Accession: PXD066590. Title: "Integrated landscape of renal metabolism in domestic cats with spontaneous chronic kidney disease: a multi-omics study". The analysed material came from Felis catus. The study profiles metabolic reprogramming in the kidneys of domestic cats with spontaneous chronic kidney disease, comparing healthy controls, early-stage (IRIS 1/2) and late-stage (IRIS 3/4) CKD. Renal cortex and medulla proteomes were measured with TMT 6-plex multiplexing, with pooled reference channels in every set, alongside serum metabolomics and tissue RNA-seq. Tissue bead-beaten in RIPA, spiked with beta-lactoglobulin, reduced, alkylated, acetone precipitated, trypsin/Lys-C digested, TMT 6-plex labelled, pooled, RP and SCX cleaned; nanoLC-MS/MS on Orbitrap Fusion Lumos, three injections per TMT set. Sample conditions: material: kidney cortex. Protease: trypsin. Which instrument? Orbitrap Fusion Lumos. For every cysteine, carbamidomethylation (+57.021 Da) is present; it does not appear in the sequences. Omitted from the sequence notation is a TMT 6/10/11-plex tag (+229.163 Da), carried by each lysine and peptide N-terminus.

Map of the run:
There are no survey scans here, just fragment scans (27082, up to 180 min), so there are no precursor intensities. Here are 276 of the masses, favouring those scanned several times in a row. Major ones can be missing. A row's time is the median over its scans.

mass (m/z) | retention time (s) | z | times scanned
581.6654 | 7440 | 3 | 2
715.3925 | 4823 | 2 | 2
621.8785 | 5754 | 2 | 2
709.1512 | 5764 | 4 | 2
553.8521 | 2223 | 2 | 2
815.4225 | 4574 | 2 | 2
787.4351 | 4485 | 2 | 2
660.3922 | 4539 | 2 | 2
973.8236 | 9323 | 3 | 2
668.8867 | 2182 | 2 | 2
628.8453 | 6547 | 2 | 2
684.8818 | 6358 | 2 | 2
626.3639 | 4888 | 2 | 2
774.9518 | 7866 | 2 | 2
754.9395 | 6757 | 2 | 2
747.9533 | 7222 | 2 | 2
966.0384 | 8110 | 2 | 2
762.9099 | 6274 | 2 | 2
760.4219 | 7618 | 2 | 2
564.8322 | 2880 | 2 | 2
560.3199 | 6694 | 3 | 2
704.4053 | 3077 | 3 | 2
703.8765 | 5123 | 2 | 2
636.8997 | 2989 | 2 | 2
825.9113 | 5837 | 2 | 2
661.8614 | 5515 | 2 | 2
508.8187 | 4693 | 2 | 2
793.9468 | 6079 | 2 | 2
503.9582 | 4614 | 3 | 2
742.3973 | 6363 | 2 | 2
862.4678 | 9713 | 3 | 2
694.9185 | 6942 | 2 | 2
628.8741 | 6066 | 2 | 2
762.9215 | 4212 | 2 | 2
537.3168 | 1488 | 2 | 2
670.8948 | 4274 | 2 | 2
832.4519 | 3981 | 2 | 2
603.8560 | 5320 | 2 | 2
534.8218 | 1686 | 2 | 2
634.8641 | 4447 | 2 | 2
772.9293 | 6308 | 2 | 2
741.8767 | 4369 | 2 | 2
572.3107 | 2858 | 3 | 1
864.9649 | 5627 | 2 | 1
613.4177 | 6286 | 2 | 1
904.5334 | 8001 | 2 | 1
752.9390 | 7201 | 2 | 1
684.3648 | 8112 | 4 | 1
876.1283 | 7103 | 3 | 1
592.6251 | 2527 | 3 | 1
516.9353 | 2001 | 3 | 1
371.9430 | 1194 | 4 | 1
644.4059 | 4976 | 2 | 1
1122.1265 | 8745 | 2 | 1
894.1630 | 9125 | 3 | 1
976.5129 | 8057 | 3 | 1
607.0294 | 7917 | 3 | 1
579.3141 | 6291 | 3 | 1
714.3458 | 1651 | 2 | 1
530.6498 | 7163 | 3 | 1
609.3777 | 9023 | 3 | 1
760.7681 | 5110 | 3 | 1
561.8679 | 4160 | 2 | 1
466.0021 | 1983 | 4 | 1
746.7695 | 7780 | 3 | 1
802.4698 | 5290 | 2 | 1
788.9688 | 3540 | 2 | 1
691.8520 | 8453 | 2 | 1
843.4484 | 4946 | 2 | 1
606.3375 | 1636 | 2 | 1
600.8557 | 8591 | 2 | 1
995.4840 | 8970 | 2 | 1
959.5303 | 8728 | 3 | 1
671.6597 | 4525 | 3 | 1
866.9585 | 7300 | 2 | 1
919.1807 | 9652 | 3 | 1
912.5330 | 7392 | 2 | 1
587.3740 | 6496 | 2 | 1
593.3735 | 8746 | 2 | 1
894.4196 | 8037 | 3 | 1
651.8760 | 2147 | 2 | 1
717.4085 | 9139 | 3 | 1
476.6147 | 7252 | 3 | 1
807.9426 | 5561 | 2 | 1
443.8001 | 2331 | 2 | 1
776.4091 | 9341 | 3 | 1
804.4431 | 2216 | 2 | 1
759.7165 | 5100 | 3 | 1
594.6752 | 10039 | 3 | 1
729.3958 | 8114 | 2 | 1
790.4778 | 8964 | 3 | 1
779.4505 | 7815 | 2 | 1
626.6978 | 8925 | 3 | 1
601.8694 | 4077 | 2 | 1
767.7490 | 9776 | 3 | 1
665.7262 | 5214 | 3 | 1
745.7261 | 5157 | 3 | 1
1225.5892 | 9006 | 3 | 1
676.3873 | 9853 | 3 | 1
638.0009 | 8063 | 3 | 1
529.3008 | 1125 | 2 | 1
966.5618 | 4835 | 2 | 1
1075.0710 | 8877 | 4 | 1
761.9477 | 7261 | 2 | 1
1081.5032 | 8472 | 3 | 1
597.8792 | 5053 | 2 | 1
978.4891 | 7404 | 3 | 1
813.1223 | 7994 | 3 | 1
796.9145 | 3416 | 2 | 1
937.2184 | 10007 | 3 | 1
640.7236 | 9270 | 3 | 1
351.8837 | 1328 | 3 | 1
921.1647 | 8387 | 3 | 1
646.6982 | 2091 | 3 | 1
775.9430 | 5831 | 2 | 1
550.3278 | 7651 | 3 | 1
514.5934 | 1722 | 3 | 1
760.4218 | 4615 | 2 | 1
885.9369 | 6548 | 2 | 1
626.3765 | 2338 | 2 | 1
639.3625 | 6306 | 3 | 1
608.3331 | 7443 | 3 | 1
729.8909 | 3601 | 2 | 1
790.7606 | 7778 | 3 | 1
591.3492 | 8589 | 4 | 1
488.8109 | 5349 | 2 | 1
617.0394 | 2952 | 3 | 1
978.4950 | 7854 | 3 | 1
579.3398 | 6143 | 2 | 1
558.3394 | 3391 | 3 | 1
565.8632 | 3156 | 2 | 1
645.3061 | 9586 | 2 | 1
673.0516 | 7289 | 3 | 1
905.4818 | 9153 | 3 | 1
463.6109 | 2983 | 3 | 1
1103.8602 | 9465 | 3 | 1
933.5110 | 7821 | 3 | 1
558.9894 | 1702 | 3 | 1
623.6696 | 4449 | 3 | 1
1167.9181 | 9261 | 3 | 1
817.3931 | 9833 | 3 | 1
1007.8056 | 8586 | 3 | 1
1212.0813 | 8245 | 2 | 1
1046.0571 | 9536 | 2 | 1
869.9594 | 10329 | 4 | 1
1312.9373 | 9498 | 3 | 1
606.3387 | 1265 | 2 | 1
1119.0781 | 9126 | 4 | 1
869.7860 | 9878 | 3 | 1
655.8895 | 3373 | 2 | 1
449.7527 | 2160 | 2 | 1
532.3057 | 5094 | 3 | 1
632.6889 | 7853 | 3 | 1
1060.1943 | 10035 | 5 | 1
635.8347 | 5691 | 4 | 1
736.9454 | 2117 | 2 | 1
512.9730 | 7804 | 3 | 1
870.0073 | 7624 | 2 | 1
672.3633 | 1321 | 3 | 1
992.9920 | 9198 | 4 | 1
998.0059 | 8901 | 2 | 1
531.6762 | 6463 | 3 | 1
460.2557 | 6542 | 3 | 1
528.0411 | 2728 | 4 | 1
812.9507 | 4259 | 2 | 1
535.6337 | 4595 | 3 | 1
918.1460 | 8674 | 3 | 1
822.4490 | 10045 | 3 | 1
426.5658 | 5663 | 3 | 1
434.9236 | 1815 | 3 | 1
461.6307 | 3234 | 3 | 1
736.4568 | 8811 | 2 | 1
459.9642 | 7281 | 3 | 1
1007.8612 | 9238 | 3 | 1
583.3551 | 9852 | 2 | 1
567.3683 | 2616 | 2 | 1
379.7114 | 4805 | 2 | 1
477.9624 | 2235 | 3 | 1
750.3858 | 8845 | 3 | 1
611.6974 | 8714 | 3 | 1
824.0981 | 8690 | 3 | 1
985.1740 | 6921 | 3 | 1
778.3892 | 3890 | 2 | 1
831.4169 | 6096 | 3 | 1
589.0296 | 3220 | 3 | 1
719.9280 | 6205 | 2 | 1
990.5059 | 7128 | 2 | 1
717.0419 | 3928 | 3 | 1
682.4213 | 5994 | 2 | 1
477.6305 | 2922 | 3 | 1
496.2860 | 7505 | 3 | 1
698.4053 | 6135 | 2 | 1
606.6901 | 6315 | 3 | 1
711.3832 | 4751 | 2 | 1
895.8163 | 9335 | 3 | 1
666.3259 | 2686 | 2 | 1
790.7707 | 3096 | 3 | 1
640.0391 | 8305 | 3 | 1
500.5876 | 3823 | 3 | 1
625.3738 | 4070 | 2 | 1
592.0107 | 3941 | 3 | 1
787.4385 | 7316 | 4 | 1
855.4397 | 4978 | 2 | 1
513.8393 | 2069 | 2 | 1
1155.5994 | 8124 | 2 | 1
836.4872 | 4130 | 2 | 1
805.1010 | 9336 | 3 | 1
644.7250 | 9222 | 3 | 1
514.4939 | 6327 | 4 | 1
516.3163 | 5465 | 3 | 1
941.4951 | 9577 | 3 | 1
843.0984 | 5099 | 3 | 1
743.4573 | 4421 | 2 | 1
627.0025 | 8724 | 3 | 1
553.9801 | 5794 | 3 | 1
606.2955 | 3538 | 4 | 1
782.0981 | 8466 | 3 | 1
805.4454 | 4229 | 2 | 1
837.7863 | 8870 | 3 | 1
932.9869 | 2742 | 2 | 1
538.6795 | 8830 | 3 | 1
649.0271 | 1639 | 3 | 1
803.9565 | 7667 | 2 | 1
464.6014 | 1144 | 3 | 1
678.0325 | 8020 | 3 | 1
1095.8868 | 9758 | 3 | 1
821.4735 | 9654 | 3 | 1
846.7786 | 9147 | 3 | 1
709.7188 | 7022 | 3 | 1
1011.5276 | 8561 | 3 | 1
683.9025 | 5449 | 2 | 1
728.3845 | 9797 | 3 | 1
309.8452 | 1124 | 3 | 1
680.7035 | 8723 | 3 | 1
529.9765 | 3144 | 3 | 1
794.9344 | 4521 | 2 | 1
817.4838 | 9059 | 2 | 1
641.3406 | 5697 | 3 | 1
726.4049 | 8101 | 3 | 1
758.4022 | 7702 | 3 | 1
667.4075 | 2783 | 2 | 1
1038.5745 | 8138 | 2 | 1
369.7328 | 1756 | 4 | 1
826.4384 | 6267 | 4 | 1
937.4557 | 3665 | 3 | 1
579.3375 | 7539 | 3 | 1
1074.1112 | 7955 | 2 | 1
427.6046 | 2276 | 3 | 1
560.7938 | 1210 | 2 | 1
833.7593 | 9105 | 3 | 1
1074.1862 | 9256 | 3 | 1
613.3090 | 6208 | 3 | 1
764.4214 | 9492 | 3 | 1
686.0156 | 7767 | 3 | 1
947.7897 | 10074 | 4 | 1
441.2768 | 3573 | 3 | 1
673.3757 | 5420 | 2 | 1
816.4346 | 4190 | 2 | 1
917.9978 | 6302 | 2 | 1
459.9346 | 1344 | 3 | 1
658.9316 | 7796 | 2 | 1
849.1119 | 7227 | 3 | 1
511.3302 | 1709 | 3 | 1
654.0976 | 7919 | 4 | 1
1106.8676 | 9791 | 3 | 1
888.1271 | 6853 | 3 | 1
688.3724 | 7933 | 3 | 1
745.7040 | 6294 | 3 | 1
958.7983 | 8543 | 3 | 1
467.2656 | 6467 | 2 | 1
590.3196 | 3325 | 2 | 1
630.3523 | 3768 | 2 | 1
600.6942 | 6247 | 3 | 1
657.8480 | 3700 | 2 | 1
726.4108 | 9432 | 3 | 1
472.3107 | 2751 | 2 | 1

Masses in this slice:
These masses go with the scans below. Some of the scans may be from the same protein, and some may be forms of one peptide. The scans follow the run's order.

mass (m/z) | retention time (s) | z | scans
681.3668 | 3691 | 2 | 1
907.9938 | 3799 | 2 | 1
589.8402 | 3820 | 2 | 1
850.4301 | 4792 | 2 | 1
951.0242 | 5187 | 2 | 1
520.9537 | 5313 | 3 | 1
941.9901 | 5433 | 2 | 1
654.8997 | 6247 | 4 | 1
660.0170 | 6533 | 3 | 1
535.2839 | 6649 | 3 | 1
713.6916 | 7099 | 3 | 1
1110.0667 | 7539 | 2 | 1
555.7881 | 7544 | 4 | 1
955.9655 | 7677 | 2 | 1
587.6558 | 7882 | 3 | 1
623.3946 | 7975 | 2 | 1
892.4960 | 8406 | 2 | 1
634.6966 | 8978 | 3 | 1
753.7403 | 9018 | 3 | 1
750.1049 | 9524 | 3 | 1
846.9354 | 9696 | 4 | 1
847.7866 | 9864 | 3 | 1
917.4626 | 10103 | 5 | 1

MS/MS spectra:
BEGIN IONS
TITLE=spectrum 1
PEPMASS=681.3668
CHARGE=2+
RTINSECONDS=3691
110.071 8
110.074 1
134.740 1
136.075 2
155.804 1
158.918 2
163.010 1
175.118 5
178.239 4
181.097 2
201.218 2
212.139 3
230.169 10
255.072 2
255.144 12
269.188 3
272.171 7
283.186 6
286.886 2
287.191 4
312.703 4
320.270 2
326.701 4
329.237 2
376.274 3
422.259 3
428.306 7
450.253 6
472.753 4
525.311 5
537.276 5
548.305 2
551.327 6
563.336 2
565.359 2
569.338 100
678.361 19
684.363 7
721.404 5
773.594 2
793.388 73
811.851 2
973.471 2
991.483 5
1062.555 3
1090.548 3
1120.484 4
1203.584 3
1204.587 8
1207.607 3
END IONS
Peak annotations:
ion	m/z
y1+	175.12
y2+	272.17
y5+	569.34
y6+	684.36
b1+	287.19
b2+	450.25
b3+	563.34
b4+	678.36
b5+	793.39
b7+	991.48
b8+	1090.55
y2-NH3+	255.14
y5-H2O+	551.33
b7-H2O+	973.47
a2+	422.26
a8+	1062.56
immonium Y	136.08
whole tag	230.17
Sequences that fit:
1. GYLDDPTVPR	high, 99%
Source protein: Glucose-6-phosphate 1-dehydrogenase (G6PD, A0ABI7VT50)

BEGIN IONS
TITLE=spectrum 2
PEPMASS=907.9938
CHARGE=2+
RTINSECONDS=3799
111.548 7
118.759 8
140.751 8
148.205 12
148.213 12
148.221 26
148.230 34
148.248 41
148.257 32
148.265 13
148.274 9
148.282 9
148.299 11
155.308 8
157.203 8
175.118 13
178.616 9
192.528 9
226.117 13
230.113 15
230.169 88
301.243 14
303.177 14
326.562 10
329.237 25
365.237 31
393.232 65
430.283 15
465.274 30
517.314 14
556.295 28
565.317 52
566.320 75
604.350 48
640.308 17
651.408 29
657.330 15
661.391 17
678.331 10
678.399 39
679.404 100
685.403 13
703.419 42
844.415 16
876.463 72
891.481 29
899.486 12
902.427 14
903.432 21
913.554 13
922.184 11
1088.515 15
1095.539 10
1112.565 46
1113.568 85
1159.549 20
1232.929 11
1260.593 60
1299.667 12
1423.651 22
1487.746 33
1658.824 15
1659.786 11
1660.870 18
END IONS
Peak annotations:
ion	m/z
y1+	175.12
y10+	902.43
y12+	1112.57
b1+	329.24
b2+	430.28
b3+	517.31
b4+	604.35
b5+	703.42
b7+	913.55
y12-NH3+	1095.54
b5-H2O+	685.40
a1+	301.24
p-NH3++	899.49
whole tag	230.17
Sequences that fit:
1. VTSSVPLPSGGTSSPGR	fairly high, 90%
Source protein: Sorting nexin-17 (SNX17, A0ABI7X699)

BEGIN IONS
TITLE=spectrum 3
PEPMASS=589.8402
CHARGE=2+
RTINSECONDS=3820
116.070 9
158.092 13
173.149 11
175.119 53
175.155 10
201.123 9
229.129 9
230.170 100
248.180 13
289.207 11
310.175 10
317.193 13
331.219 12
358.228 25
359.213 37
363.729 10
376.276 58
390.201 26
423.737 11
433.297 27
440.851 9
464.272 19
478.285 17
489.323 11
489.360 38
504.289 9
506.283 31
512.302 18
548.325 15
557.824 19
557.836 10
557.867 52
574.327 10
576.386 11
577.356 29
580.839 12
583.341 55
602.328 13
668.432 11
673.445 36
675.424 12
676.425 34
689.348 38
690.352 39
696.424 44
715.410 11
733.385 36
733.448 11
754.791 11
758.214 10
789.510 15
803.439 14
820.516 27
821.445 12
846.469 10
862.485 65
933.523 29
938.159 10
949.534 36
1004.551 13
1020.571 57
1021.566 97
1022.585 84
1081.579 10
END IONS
Peak annotations:
ion	m/z
y1+	175.12
y3+	317.19
y6+	602.33
y7+	715.41
b2+	464.27
b3+	577.36
b4+	676.43
b5+	733.45
b6+	862.49
b7+	933.52
b8+	1004.55
y1-NH3+	158.09
y2-NH3+	229.13
a1+	289.21
p-H2O++	580.84
whole tag	230.17
Sequences that fit:
1. SFLVGEAAR	high, 99%
Source protein: Acyl-coenzyme A oxidase (ACOX1, A0ABI8AGI4)

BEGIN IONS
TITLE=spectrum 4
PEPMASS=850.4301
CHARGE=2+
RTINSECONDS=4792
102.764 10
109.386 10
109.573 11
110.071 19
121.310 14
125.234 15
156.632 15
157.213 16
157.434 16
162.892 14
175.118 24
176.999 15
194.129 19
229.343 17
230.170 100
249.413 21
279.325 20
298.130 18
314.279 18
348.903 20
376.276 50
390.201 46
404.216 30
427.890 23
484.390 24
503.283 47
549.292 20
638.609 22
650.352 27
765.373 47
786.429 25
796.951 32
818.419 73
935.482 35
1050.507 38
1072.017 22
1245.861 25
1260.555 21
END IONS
Peak annotations:
ion	m/z
y1+	175.12
y5+	549.29
y7+	765.37
y10+	1050.51
b1+	390.20
b2+	503.28
b3+	650.35
b6+	935.48
whole tag	230.17
Sequences that fit:
1. CLFVADSESSTVR	high, 99%
Source protein: Thioredoxin domain-containing protein (NHLRC2, A0ABI7W2P1)

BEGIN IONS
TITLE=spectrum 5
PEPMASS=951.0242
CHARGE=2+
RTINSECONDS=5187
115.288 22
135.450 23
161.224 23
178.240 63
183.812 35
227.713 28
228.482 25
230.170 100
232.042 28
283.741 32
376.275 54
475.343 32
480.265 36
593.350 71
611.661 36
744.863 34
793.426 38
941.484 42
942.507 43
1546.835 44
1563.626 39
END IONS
Peak annotations:
ion	m/z
y1+	376.28
y2+	475.34
b2+	480.27
b3+	593.35
b6+	941.48
p-NH3++	942.51
whole tag	230.17
Sequences that fit:
1. SYLYGQEEQVVK	fairly high, 90%
Source protein: IQ motif containing GTPase activating protein 2 (IQGAP2, A0ABI7Z515)

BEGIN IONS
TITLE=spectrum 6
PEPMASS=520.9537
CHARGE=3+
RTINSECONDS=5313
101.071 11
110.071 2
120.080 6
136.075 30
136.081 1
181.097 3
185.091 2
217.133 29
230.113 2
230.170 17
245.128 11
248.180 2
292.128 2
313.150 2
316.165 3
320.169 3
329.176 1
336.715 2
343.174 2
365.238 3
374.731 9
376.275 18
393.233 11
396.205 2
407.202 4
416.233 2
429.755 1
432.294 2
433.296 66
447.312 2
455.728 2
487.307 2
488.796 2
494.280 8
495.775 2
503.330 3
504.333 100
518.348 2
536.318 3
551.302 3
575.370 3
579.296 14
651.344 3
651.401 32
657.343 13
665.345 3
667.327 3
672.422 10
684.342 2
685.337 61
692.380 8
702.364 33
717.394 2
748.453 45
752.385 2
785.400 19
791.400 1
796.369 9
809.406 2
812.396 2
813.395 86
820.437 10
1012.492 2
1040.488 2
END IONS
Peak annotations:
ion	m/z
y1+	376.28
y2+	433.30
y3+	504.33
y4+	651.40
y5+	748.45
y5++	374.73
b1+	393.23
b3+	685.34
b4+	813.40
y3-NH3+	487.31
b3-H2O+	667.33
b4-NH3+	796.37
b6-NH3+	1040.49
a1+	365.24
a2+	494.28
a3+	657.34
a4+	785.40
int PF-CO	217.13
int PF	245.13
int YQ	292.13
int PFA	316.17
immonium Q	101.07
immonium F	120.08
immonium Y	136.08
whole tag	230.17
Sequences that fit:
1. YEYQPFAGK	high, 99%
Source protein: WD repeat domain 1 (WDR1, A0ABI7ZXA9)

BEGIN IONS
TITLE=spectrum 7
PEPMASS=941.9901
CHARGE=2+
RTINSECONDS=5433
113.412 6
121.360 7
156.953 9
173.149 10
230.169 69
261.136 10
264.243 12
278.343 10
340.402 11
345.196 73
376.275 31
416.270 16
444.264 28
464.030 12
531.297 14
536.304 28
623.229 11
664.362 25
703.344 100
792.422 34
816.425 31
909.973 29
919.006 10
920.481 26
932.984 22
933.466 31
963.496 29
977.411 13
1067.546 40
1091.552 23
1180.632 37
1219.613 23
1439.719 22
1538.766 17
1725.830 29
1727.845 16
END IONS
Peak annotations:
ion	m/z
y1+	376.28
y2+	536.30
y3+	664.36
y4+	792.42
y5+	920.48
y6+	1067.55
y7+	1180.63
y10+	1439.72
y11+	1538.77
b1+	345.20
b2+	444.26
b3+	531.30
b5+	703.34
b6+	816.43
b7+	963.50
b8+	1091.55
b9+	1219.61
a2+	416.27
p-H2O++	932.98
p-NH3++	933.47
whole tag	230.17
Sequences that fit:
1. DVSGDIFQQQCK	high, 99%
Source protein: Glucose-6-phosphate 1-dehydrogenase (G6PD, A0ABI7VT50)

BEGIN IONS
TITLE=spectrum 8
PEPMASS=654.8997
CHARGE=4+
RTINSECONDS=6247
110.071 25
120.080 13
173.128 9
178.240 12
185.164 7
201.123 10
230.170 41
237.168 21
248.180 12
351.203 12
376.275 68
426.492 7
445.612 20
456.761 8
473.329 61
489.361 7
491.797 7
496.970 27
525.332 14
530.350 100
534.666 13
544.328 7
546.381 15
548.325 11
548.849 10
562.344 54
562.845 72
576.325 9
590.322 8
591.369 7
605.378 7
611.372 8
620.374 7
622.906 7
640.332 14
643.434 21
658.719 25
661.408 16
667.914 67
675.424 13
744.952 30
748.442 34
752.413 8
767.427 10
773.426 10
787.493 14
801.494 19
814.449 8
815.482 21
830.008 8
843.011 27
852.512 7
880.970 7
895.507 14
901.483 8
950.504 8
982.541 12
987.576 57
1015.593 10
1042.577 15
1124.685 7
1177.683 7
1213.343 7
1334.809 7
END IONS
Peak annotations:
ion	m/z
y1+	376.28
y2+	473.33
y2++	237.17
y3+	530.35
y4+	643.43
y6+	815.48
y8+	1015.59
b5+	767.43
b6+	1124.69
b6++	562.85
b7++	611.37
b8+	1334.81
b8++	667.91
b8+++	445.61
b10++	744.95
b10+++	496.97
b11++	801.49
b11+++	534.67
b14+++	620.37
b15++	987.58
b15+++	658.72
b12-H2O++	843.01
int TV-CO	173.13
int TV	201.12
immonium H	110.07
whole tag	230.17
Sequences that fit:
1. ELGTHKPLPGITVGDIGPK	high, 99%
Source protein: Acyl-coenzyme A oxidase (ACOX1, A0ABI8AGI4)

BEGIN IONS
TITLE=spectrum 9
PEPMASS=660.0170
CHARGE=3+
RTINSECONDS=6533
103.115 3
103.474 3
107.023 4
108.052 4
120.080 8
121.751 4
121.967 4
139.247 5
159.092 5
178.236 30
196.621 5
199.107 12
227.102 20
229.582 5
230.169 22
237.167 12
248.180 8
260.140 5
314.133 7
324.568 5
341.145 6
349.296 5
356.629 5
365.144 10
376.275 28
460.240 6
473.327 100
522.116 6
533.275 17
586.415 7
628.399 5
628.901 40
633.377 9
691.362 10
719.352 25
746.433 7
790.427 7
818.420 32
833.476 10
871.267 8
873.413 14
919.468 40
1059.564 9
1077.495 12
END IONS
Peak annotations:
ion	m/z
y1+	376.28
y2+	473.33
y2++	237.17
y3+	586.42
y4+	746.43
y5+	833.48
y7+	1059.56
b3+	533.28
b4+	719.35
b5+	818.42
b6+	919.47
a4+	691.36
a5+	790.43
int TP	199.11
int PE	227.10
int PES	314.13
immonium W	159.09
whole tag	230.17
Sequences that fit:
1. ESSWVTPESCLPK	high, 99%
Source protein: IQ motif containing GTPase activating protein 2 (IQGAP2, A0ABI7Z515)

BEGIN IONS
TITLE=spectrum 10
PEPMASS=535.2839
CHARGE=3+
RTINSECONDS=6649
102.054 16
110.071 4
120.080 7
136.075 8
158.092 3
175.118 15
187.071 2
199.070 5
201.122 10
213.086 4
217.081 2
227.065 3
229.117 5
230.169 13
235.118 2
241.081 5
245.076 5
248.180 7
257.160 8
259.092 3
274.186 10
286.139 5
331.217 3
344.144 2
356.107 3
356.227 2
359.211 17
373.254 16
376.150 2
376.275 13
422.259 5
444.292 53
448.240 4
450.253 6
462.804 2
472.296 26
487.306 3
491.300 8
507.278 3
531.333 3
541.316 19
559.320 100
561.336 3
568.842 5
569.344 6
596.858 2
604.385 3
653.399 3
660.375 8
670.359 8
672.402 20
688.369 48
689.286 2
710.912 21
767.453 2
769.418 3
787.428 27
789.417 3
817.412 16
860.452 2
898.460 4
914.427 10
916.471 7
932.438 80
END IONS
Peak annotations:
ion	m/z
y1+	175.12
y2+	274.19
y3+	373.25
y4+	444.29
y6+	672.40
y7+	787.43
y8+	916.47
b1+	359.21
b2+	472.30
b4+	688.37
b5+	817.41
b6+	932.44
y1-NH3+	158.09
y2-NH3+	257.16
y3-NH3+	356.23
y7-H2O+	769.42
y8-H2O+	898.46
b3-H2O+	541.32
b4-H2O+	670.36
b6-H2O+	914.43
a1+	331.22
a3+	531.33
a4+	660.38
a5+	789.42
int DA	187.07
int SE-H2O	199.07
int LS	201.12
int SE	217.08
int ED-H2O	227.07
int DL	229.12
int EE-H2O	241.08
int ED	245.08
int EE	259.09
int DAV	286.14
int DLD	344.14
immonium E	102.05
whole tag	230.17
Sequences that fit:
1. ELSEEDLDAVVR	high, 99%
Source protein: Sulfotransferase (LOC101091113, A0ABI7XJ22)

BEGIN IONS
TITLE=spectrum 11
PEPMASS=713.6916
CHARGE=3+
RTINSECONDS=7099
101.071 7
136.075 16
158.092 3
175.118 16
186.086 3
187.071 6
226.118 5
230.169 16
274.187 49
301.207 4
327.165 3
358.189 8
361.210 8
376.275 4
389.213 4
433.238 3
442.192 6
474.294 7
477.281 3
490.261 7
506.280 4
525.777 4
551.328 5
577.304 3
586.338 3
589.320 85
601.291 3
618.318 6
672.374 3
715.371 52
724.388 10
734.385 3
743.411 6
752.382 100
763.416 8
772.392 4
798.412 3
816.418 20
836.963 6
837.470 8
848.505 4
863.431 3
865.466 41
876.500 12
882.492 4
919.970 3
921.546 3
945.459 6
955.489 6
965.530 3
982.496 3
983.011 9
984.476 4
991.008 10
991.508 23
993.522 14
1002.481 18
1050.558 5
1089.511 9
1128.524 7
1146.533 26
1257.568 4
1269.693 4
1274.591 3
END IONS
Peak annotations:
ion	m/z
y1+	175.12
y2+	274.19
y3+	389.21
y4+	490.26
y5+	618.32
y6+	715.37
y6++	358.19
y7+	816.42
y8+	945.46
y9+	1002.48
y10+	1089.51
y11+	1146.53
y12+	1274.59
b1+	361.21
b2+	474.29
b3+	589.32
b4+	752.38
b5+	865.47
b6+	993.52
y1-NH3+	158.09
y5-NH3+	601.29
y7-H2O+	798.41
y9-H2O+	984.48
y11-H2O+	1128.52
y12-NH3+	1257.57
a4+	724.39
a5+	837.47
a6+	965.53
int QG	186.09
int GE	187.07
int PQ	226.12
int TPQ	327.17
int PQTD	442.19
immonium Q	101.07
immonium Y	136.08
whole tag	230.17
Sequences that fit:
1. MLDYLQGSGETPQTDVR	high, 99%
Source protein: Glucosidase II alpha subunit (GANAB, A0ABI8ARR4)

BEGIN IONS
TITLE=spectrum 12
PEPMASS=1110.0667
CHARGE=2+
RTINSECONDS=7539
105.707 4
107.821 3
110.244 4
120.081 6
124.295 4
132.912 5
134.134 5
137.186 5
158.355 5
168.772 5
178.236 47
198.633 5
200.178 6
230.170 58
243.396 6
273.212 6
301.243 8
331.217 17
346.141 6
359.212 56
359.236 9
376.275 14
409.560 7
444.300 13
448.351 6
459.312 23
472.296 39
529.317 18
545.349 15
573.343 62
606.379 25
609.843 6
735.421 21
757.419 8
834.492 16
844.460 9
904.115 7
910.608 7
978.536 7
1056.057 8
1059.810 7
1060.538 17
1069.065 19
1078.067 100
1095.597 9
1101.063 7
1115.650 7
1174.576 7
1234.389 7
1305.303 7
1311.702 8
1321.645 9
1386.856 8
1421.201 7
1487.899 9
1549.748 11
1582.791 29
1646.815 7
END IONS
Peak annotations:
ion	m/z
y1+	376.28
b1+	359.21
b2+	472.30
b3+	573.34
b6+	844.46
b8+	1060.54
b9+	1174.58
b10+	1321.65
b12+	1549.75
y2-CH4SO+	459.31
y3-CH4SO+	606.38
y4-CH4SO+	735.42
y5-CH4SO+	834.49
y7-CH4SO+	1095.60
y12-CH4SO+	1582.79
a1+	331.22
a2+	444.30
a3+	545.35
p-CH4SO++	1078.07
p-H2O++	1101.06
immonium F	120.08
whole tag	230.17
Sequences that fit:
1. ELTPSSTDNFVEFM(+15.99)K	high, 99%
Source protein: Sulfotransferase (LOC101091113, A0ABI7XJ22)

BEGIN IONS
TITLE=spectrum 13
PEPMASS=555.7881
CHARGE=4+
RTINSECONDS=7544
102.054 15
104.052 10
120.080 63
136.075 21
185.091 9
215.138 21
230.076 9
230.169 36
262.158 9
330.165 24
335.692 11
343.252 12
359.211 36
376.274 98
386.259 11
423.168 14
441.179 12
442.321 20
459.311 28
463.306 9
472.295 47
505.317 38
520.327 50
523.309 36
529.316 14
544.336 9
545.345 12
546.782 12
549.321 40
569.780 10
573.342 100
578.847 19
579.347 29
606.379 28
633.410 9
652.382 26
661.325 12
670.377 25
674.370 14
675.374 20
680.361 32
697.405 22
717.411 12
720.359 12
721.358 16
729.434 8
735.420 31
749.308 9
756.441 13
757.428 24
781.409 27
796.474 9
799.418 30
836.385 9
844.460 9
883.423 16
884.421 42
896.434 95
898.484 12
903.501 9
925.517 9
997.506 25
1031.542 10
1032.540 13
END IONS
Peak annotations:
ion	m/z
y1+	376.27
y2+	523.31
y2++	262.16
y3+	670.38
y3++	335.69
y4+	799.42
y5+	898.48
b1+	359.21
b2+	472.30
b3+	573.34
b5+	757.43
b6+	844.46
y2-CH4SO+	459.31
y3-CH4SO+	606.38
y4-CH4SO+	735.42
y4-H2O+	781.41
b4-H2O+	652.38
a3+	545.35
a5+	729.43
immonium E	102.05
immonium M	104.05
immonium F	120.08
whole tag	230.17
Sequences that fit:
1. ELTPSSTDNFVEFM(+15.99)K isolated at M+1	high, 99%
Source protein: Sulfotransferase (LOC101091113, A0ABI7XJ22)

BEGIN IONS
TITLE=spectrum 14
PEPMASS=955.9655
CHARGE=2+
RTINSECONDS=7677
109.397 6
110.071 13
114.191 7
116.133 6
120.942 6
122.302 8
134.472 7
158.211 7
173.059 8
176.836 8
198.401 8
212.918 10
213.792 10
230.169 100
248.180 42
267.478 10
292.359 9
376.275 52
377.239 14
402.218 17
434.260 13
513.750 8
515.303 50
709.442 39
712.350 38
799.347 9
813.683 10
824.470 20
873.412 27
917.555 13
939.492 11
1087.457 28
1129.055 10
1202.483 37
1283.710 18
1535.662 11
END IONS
Peak annotations:
ion	m/z
y1+	376.28
y4+	709.44
y5+	824.47
y6+	939.49
b1+	377.24
b2+	434.26
b4+	712.35
b7+	1087.46
b8+	1202.48
b11+	1535.66
whole tag	230.17
Sequences that fit:
1. FGYDEMDN(+0.98)GYLK	high, 99%
Source protein: Acyl-coenzyme A oxidase (ACOX1, A0ABI8AGI4)

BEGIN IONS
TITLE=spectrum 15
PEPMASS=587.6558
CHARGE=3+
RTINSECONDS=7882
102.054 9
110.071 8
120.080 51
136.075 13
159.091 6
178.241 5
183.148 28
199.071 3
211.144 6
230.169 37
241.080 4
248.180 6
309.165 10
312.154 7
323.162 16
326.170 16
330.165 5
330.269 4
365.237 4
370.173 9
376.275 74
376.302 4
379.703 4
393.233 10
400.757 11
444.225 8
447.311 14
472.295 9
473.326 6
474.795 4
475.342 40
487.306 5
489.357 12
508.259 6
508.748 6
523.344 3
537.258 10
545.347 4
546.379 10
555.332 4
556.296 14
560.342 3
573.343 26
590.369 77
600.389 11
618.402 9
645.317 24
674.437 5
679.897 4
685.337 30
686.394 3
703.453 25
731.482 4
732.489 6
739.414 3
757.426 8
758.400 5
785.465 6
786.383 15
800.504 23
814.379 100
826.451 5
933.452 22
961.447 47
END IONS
Peak annotations:
ion	m/z
y1+	376.28
y2+	475.34
y3+	590.37
y4+	703.45
y5+	800.50
y5++	400.76
b1+	393.23
b2+	556.30
b3+	685.34
b4+	814.38
b5+	961.45
y3-NH3+	573.34
a1+	365.24
a4+	786.38
a5+	933.45
int PI-CO	183.15
int PI	211.14
int PID	326.17
immonium E	102.05
immonium F	120.08
immonium Y	136.08
whole tag	230.17
Sequences that fit:
1. YYEEFPIDVK	high, 99%
Source protein: N-acetylgalactosamine-6-sulfatase (GALNS, A0ABI7WMC6)

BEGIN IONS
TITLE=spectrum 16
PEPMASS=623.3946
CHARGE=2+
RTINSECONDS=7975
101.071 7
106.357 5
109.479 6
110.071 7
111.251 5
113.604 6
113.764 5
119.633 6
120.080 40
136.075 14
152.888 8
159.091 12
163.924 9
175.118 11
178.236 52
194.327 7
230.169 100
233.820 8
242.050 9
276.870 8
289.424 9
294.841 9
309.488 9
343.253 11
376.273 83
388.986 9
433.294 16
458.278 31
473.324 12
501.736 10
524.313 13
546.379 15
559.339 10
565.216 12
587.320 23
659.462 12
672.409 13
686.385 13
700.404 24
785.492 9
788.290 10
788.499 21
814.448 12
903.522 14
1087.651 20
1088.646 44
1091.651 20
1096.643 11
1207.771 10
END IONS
Peak annotations:
ion	m/z
y1+	376.27
y2+	433.29
y3+	546.38
y4+	659.46
y5+	788.50
y6+	903.52
b1+	343.25
b2+	458.28
b3+	587.32
b4+	700.40
a4+	672.41
whole tag	230.17
Sequences that fit:
1. LDELLGK	low, 50%
2. IDELLGK	low, 50%
Source protein: ARID domain-containing protein (ARID4B, A0ABI7Z6C3)

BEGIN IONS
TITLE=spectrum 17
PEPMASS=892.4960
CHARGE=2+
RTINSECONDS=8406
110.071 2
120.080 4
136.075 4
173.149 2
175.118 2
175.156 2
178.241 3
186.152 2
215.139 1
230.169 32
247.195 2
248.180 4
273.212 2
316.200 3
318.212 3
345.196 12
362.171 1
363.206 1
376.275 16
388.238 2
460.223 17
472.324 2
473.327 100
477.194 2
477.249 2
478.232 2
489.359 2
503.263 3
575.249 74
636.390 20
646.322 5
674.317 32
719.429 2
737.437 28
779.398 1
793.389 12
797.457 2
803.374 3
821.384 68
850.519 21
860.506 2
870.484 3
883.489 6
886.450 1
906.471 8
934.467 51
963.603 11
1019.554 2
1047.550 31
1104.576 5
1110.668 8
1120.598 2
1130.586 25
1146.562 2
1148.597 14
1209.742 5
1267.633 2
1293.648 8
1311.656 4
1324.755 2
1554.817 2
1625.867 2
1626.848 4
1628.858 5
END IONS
Peak annotations:
ion	m/z
y1+	376.28
y2+	473.33
y3+	636.39
y4+	737.44
y5+	850.52
y6+	963.60
y7+	1110.67
y8+	1209.74
y9+	1324.76
b1+	345.20
b2+	460.22
b3+	575.25
b4+	674.32
b5+	821.38
b6+	934.47
b7+	1047.55
b8+	1148.60
b9+	1311.66
y4-H2O+	719.43
b5-H2O+	803.37
b8-H2O+	1130.59
b9-H2O+	1293.65
a4+	646.32
a5+	793.39
a6+	906.47
a7+	1019.55
a8+	1120.60
p-H2O++	883.49
int IT	215.14
int DVF	362.17
int DDVF	477.19
immonium F	120.08
immonium Y	136.08
whole tag	230.17
Sequences that fit:
1. DDDVFIITYPK	high, 99%
Source protein: Sulfotransferase (LOC101091113, A0ABI7XJ22)

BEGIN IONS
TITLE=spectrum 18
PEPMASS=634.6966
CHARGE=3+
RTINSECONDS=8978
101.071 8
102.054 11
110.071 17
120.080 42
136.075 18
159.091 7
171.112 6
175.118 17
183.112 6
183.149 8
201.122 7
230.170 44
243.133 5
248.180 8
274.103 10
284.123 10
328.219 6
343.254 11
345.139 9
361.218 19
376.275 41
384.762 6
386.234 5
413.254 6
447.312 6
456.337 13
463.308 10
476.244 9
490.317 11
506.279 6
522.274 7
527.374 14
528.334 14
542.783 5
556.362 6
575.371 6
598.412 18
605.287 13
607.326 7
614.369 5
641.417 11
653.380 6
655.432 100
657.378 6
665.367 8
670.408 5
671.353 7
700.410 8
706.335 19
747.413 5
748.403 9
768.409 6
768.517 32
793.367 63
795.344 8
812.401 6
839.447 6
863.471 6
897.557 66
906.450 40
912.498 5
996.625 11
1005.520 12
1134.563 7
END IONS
Peak annotations:
ion	m/z
y1+	175.12
y3+	361.22
y4+	476.24
y5+	605.29
y6+	706.34
y7+	793.37
y8+	906.45
y9+	1005.52
y10+	1134.56
b1+	343.25
b2+	456.34
b3+	527.37
b4+	598.41
b5+	655.43
b6+	768.52
b7+	897.56
b8+	996.63
int GI	171.11
int LS-H2O	183.11
int LS	201.12
int IE	243.13
immonium E	102.05
whole tag	230.17
Sequences that fit:
1. ILAAGIEVLSTEDSVR	high, 99%
Source protein: proline--tRNA ligase (PARS2, A0ABI7XYV7)

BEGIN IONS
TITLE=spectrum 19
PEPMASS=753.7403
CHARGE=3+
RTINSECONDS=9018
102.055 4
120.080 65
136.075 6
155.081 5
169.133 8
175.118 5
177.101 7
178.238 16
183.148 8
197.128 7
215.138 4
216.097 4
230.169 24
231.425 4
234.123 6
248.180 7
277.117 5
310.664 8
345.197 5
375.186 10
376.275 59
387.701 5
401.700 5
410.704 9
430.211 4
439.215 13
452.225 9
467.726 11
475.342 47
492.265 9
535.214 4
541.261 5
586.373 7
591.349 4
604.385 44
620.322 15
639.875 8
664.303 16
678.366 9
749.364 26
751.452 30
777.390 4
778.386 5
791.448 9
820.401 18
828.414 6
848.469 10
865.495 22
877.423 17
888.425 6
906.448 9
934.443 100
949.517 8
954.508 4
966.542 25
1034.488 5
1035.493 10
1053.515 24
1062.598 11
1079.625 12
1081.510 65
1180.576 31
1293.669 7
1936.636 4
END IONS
Peak annotations:
ion	m/z
y1+	376.28
y2+	475.34
y3+	604.39
y4+	751.45
y5+	865.50
y6+	966.54
y7+	1079.63
b1+	345.20
b2+	492.27
b3+	620.32
b4+	749.36
b5+	820.40
b6+	877.42
b7+	934.44
b8+	1081.51
b9+	1180.58
b10+	1293.67
y3-H2O+	586.37
y5-NH3+	848.47
y6-NH3+	949.52
y7-NH3+	1062.60
a7+	906.45
a8+	1053.52
int LT-H2O	197.13
int LT	215.14
int TN	216.10
int FE	277.12
immonium E	102.06
immonium F	120.08
whole tag	230.17
Sequences that fit:
1. DFQEAGGFVLTNFEVK	high, 99%
Source protein: L-2-hydroxyglutarate dehydrogenase, mitochondrial (L2HGDH, A0ABI7WK43)

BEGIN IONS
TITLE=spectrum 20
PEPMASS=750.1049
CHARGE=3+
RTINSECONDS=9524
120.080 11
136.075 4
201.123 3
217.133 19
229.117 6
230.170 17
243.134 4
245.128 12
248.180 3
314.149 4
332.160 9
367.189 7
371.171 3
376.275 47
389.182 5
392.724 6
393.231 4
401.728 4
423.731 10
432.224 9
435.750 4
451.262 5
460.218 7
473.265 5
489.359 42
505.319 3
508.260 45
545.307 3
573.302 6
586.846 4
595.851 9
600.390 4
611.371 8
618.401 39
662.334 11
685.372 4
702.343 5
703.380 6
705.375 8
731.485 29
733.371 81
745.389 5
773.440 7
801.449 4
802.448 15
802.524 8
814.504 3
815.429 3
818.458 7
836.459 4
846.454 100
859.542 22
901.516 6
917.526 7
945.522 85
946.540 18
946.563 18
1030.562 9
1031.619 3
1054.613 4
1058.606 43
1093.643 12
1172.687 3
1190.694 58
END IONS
Peak annotations:
ion	m/z
y1+	376.28
y2+	489.36
y3+	618.40
y4+	731.49
y5+	802.52
y6+	859.54
y8+	1093.64
y9+	1190.69
y9++	595.85
b1+	393.23
b2+	508.26
b4+	662.33
b5+	733.37
b6+	846.45
b7+	945.52
b8+	1058.61
y3-H2O+	600.39
y9-H2O+	1172.69
y9-H2O++	586.85
a5+	705.38
a6+	818.46
a7+	917.53
int PF-CO	217.13
int LE	243.13
int PF	245.13
int PFS-H2O	314.15
int PFS	332.16
int PFSG	389.18
int PFSGA	460.22
int PFSGAL	573.30
immonium F	120.08
immonium Y	136.08
whole tag	230.17
Sequences that fit:
1. YDPGALVIPFSGALELK	high, 99%
Source protein: Obg-like ATPase 1 (OLA1, A0ABI7ZCH6)

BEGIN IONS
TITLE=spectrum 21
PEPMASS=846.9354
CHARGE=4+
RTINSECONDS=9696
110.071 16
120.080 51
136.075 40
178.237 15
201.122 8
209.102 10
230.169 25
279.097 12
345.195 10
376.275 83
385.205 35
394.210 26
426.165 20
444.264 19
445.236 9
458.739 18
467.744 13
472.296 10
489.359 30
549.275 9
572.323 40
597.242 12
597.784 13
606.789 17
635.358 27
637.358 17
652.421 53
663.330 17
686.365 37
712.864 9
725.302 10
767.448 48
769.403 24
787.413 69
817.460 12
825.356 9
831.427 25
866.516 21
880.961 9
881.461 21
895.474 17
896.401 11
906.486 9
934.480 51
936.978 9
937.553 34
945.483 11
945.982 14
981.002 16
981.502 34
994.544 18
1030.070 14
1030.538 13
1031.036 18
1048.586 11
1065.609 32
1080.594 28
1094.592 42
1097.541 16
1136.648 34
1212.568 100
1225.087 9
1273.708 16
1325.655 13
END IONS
Peak annotations:
ion	m/z
y1+	376.28
y2+	489.36
y3+	652.42
y4+	767.45
y5+	866.52
y6+	937.55
y7+	1065.61
y8+	1136.65
y9+	1273.71
y9++	637.36
y13++	831.43
y14++	880.96
y15++	945.48
y16++	981.00
y17++	1030.54
b1+	345.20
b2+	444.26
b3+	572.32
b4+	686.37
b5+	787.41
b6+	934.48
b7+	1097.54
b8+	1212.57
b9+	1325.66
y7-NH3+	1048.59
y15-NH3++	936.98
b5-H2O+	769.40
a6+	906.49
int HA	209.10
int YD	279.10
int FYD	426.17
immonium H	110.07
immonium F	120.08
immonium Y	136.08
whole tag	230.17
y15++ iso1	945.98
y16++ iso1	981.50
y17++ iso1	1031.04
Sequences that fit:
1. DVQNTFYDIVAEVGAMEHAQAVDYIK	high, 99%
Source protein: NADPH--cytochrome P450 reductase (POR, A0ABI7WFQ3)

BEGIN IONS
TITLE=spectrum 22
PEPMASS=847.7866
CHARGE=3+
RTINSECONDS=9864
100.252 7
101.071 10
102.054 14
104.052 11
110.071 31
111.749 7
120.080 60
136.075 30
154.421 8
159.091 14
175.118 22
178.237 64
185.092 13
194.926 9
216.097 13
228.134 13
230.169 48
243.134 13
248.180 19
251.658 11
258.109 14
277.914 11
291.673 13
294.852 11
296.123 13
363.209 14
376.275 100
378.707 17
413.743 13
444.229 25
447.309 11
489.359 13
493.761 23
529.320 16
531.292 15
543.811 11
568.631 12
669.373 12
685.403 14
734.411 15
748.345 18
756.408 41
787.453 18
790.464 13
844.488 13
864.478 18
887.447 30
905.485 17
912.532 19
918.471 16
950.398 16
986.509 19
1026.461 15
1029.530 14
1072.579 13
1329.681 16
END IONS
Peak annotations:
ion	m/z
y1+	376.28
y2+	489.36
y4+	790.46
y5+	905.49
b3+	531.29
b5+	756.41
b6+	887.45
b7+	986.51
immonium Q	101.07
immonium E	102.05
immonium M	104.05
immonium F	120.08
immonium Y	136.08
immonium W	159.09
whole tag	230.17
Sequences that fit:
1. ATEPQMVLFNLYDDWLK	high, 99%
Source protein: MPN domain-containing protein (PRPF8, A0ABI8AJX8)

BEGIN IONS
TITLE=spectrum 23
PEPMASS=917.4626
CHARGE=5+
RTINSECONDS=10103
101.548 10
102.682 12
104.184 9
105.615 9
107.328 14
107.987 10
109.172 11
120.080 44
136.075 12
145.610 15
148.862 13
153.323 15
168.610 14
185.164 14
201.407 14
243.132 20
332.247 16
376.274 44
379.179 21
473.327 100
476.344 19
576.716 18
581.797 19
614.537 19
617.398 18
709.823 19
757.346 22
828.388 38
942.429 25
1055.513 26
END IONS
Peak annotations:
ion	m/z
y1+	376.27
y2+	473.33
b4+	757.35
b5+	828.39
b6+	942.43
b7+	1055.51
int LE	243.13
immonium F	120.08
immonium Y	136.08
Sequences that fit:
1. GCYFANIQLNLEMLENLDDFEIRDDDVFIITYPK isolated at M+1	very low, 20%
2. GCYFANIQLN(+0.98)LEMLENLDDFEIRDDDVFIITYPK	very low, 20%
3. GCYFANIQLNLEMLEN(+0.98)LDDFEIRDDDVFIITYPK	very low, 15%
Source protein: Sulfotransferase (LOC101091113, A0ABI7XJ22), if the peptide is right

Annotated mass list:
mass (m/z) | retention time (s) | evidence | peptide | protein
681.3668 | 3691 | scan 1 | GYLDDPTVPR | G6PD
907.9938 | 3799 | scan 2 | VTSSVPLPSGGTSSPGR | SNX17
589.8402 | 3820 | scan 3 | SFLVGEAAR | ACOX1
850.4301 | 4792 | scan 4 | CLFVADSESSTVR | NHLRC2
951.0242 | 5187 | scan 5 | SYLYGQEEQVVK | IQGAP2
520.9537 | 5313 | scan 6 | YEYQPFAGK | WDR1
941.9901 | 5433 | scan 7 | DVSGDIFQQQCK | G6PD
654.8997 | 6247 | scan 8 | ELGTHKPLPGITVGDIGPK | ACOX1
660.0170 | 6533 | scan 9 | ESSWVTPESCLPK | IQGAP2
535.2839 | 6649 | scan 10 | ELSEEDLDAVVR | Sulfotransferase (A0ABI7XJ22)
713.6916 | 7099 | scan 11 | MLDYLQGSGETPQTDVR | GANAB
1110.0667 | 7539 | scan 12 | ELTPSSTDNFVEFM(+15.99)K | Sulfotransferase (A0ABI7XJ22)
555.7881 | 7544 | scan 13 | ELTPSSTDNFVEFM(+15.99)K isolated at M+1 | Sulfotransferase (A0ABI7XJ22)
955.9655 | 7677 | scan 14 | FGYDEMDN(+0.98)GYLK | ACOX1
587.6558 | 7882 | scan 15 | YYEEFPIDVK | GALNS
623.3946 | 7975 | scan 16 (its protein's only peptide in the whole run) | LDELLGK (I or L uncertain) | ARID4B (rests on one peptide)
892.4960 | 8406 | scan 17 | DDDVFIITYPK | Sulfotransferase (A0ABI7XJ22)
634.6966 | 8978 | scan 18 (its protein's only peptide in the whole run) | ILAAGIEVLSTEDSVR | PARS2 (rests on one peptide)
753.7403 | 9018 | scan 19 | DFQEAGGFVLTNFEVK | L2HGDH
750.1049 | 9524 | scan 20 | YDPGALVIPFSGALELK | OLA1
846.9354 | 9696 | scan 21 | DVQNTFYDIVAEVGAMEHAQAVDYIK | POR
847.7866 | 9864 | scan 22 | ATEPQMVLFNLYDDWLK | PRPF8
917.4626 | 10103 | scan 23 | GCYFANIQLNLEMLENLDDFEIRDDDVFIITYPK isolated at M+1 (only a guess) | Sulfotransferase (A0ABI7XJ22), if the peptide is right

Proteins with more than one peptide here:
- Scans 1 and 7: 2 peptides of Glucose-6-phosphate 1-dehydrogenase (G6PD, A0ABI7VT50). These scans cover residues 361-370 and 415-426 of its 555 residues.
- Scans 3, 8 and 14: 3 peptides of Acyl-coenzyme A oxidase (ACOX1, A0ABI8AGI4). These scans cover residues 143-173 and 215-223 of its 593 residues.
- Scans 5 and 9: 2 peptides of IQ motif containing GTPase activating protein 2 (IQGAP2, A0ABI7Z515). These scans cover residues 667-679 and 733-744 of its 1623 residues.
- Scans 10, 12, 13 and 17: 3 peptides of Sulfotransferase (LOC101091113, A0ABI7XJ22). These scans cover residues 53-63, 155-169 and 223-234 of its 308 residues. Scan 23 may belong here too.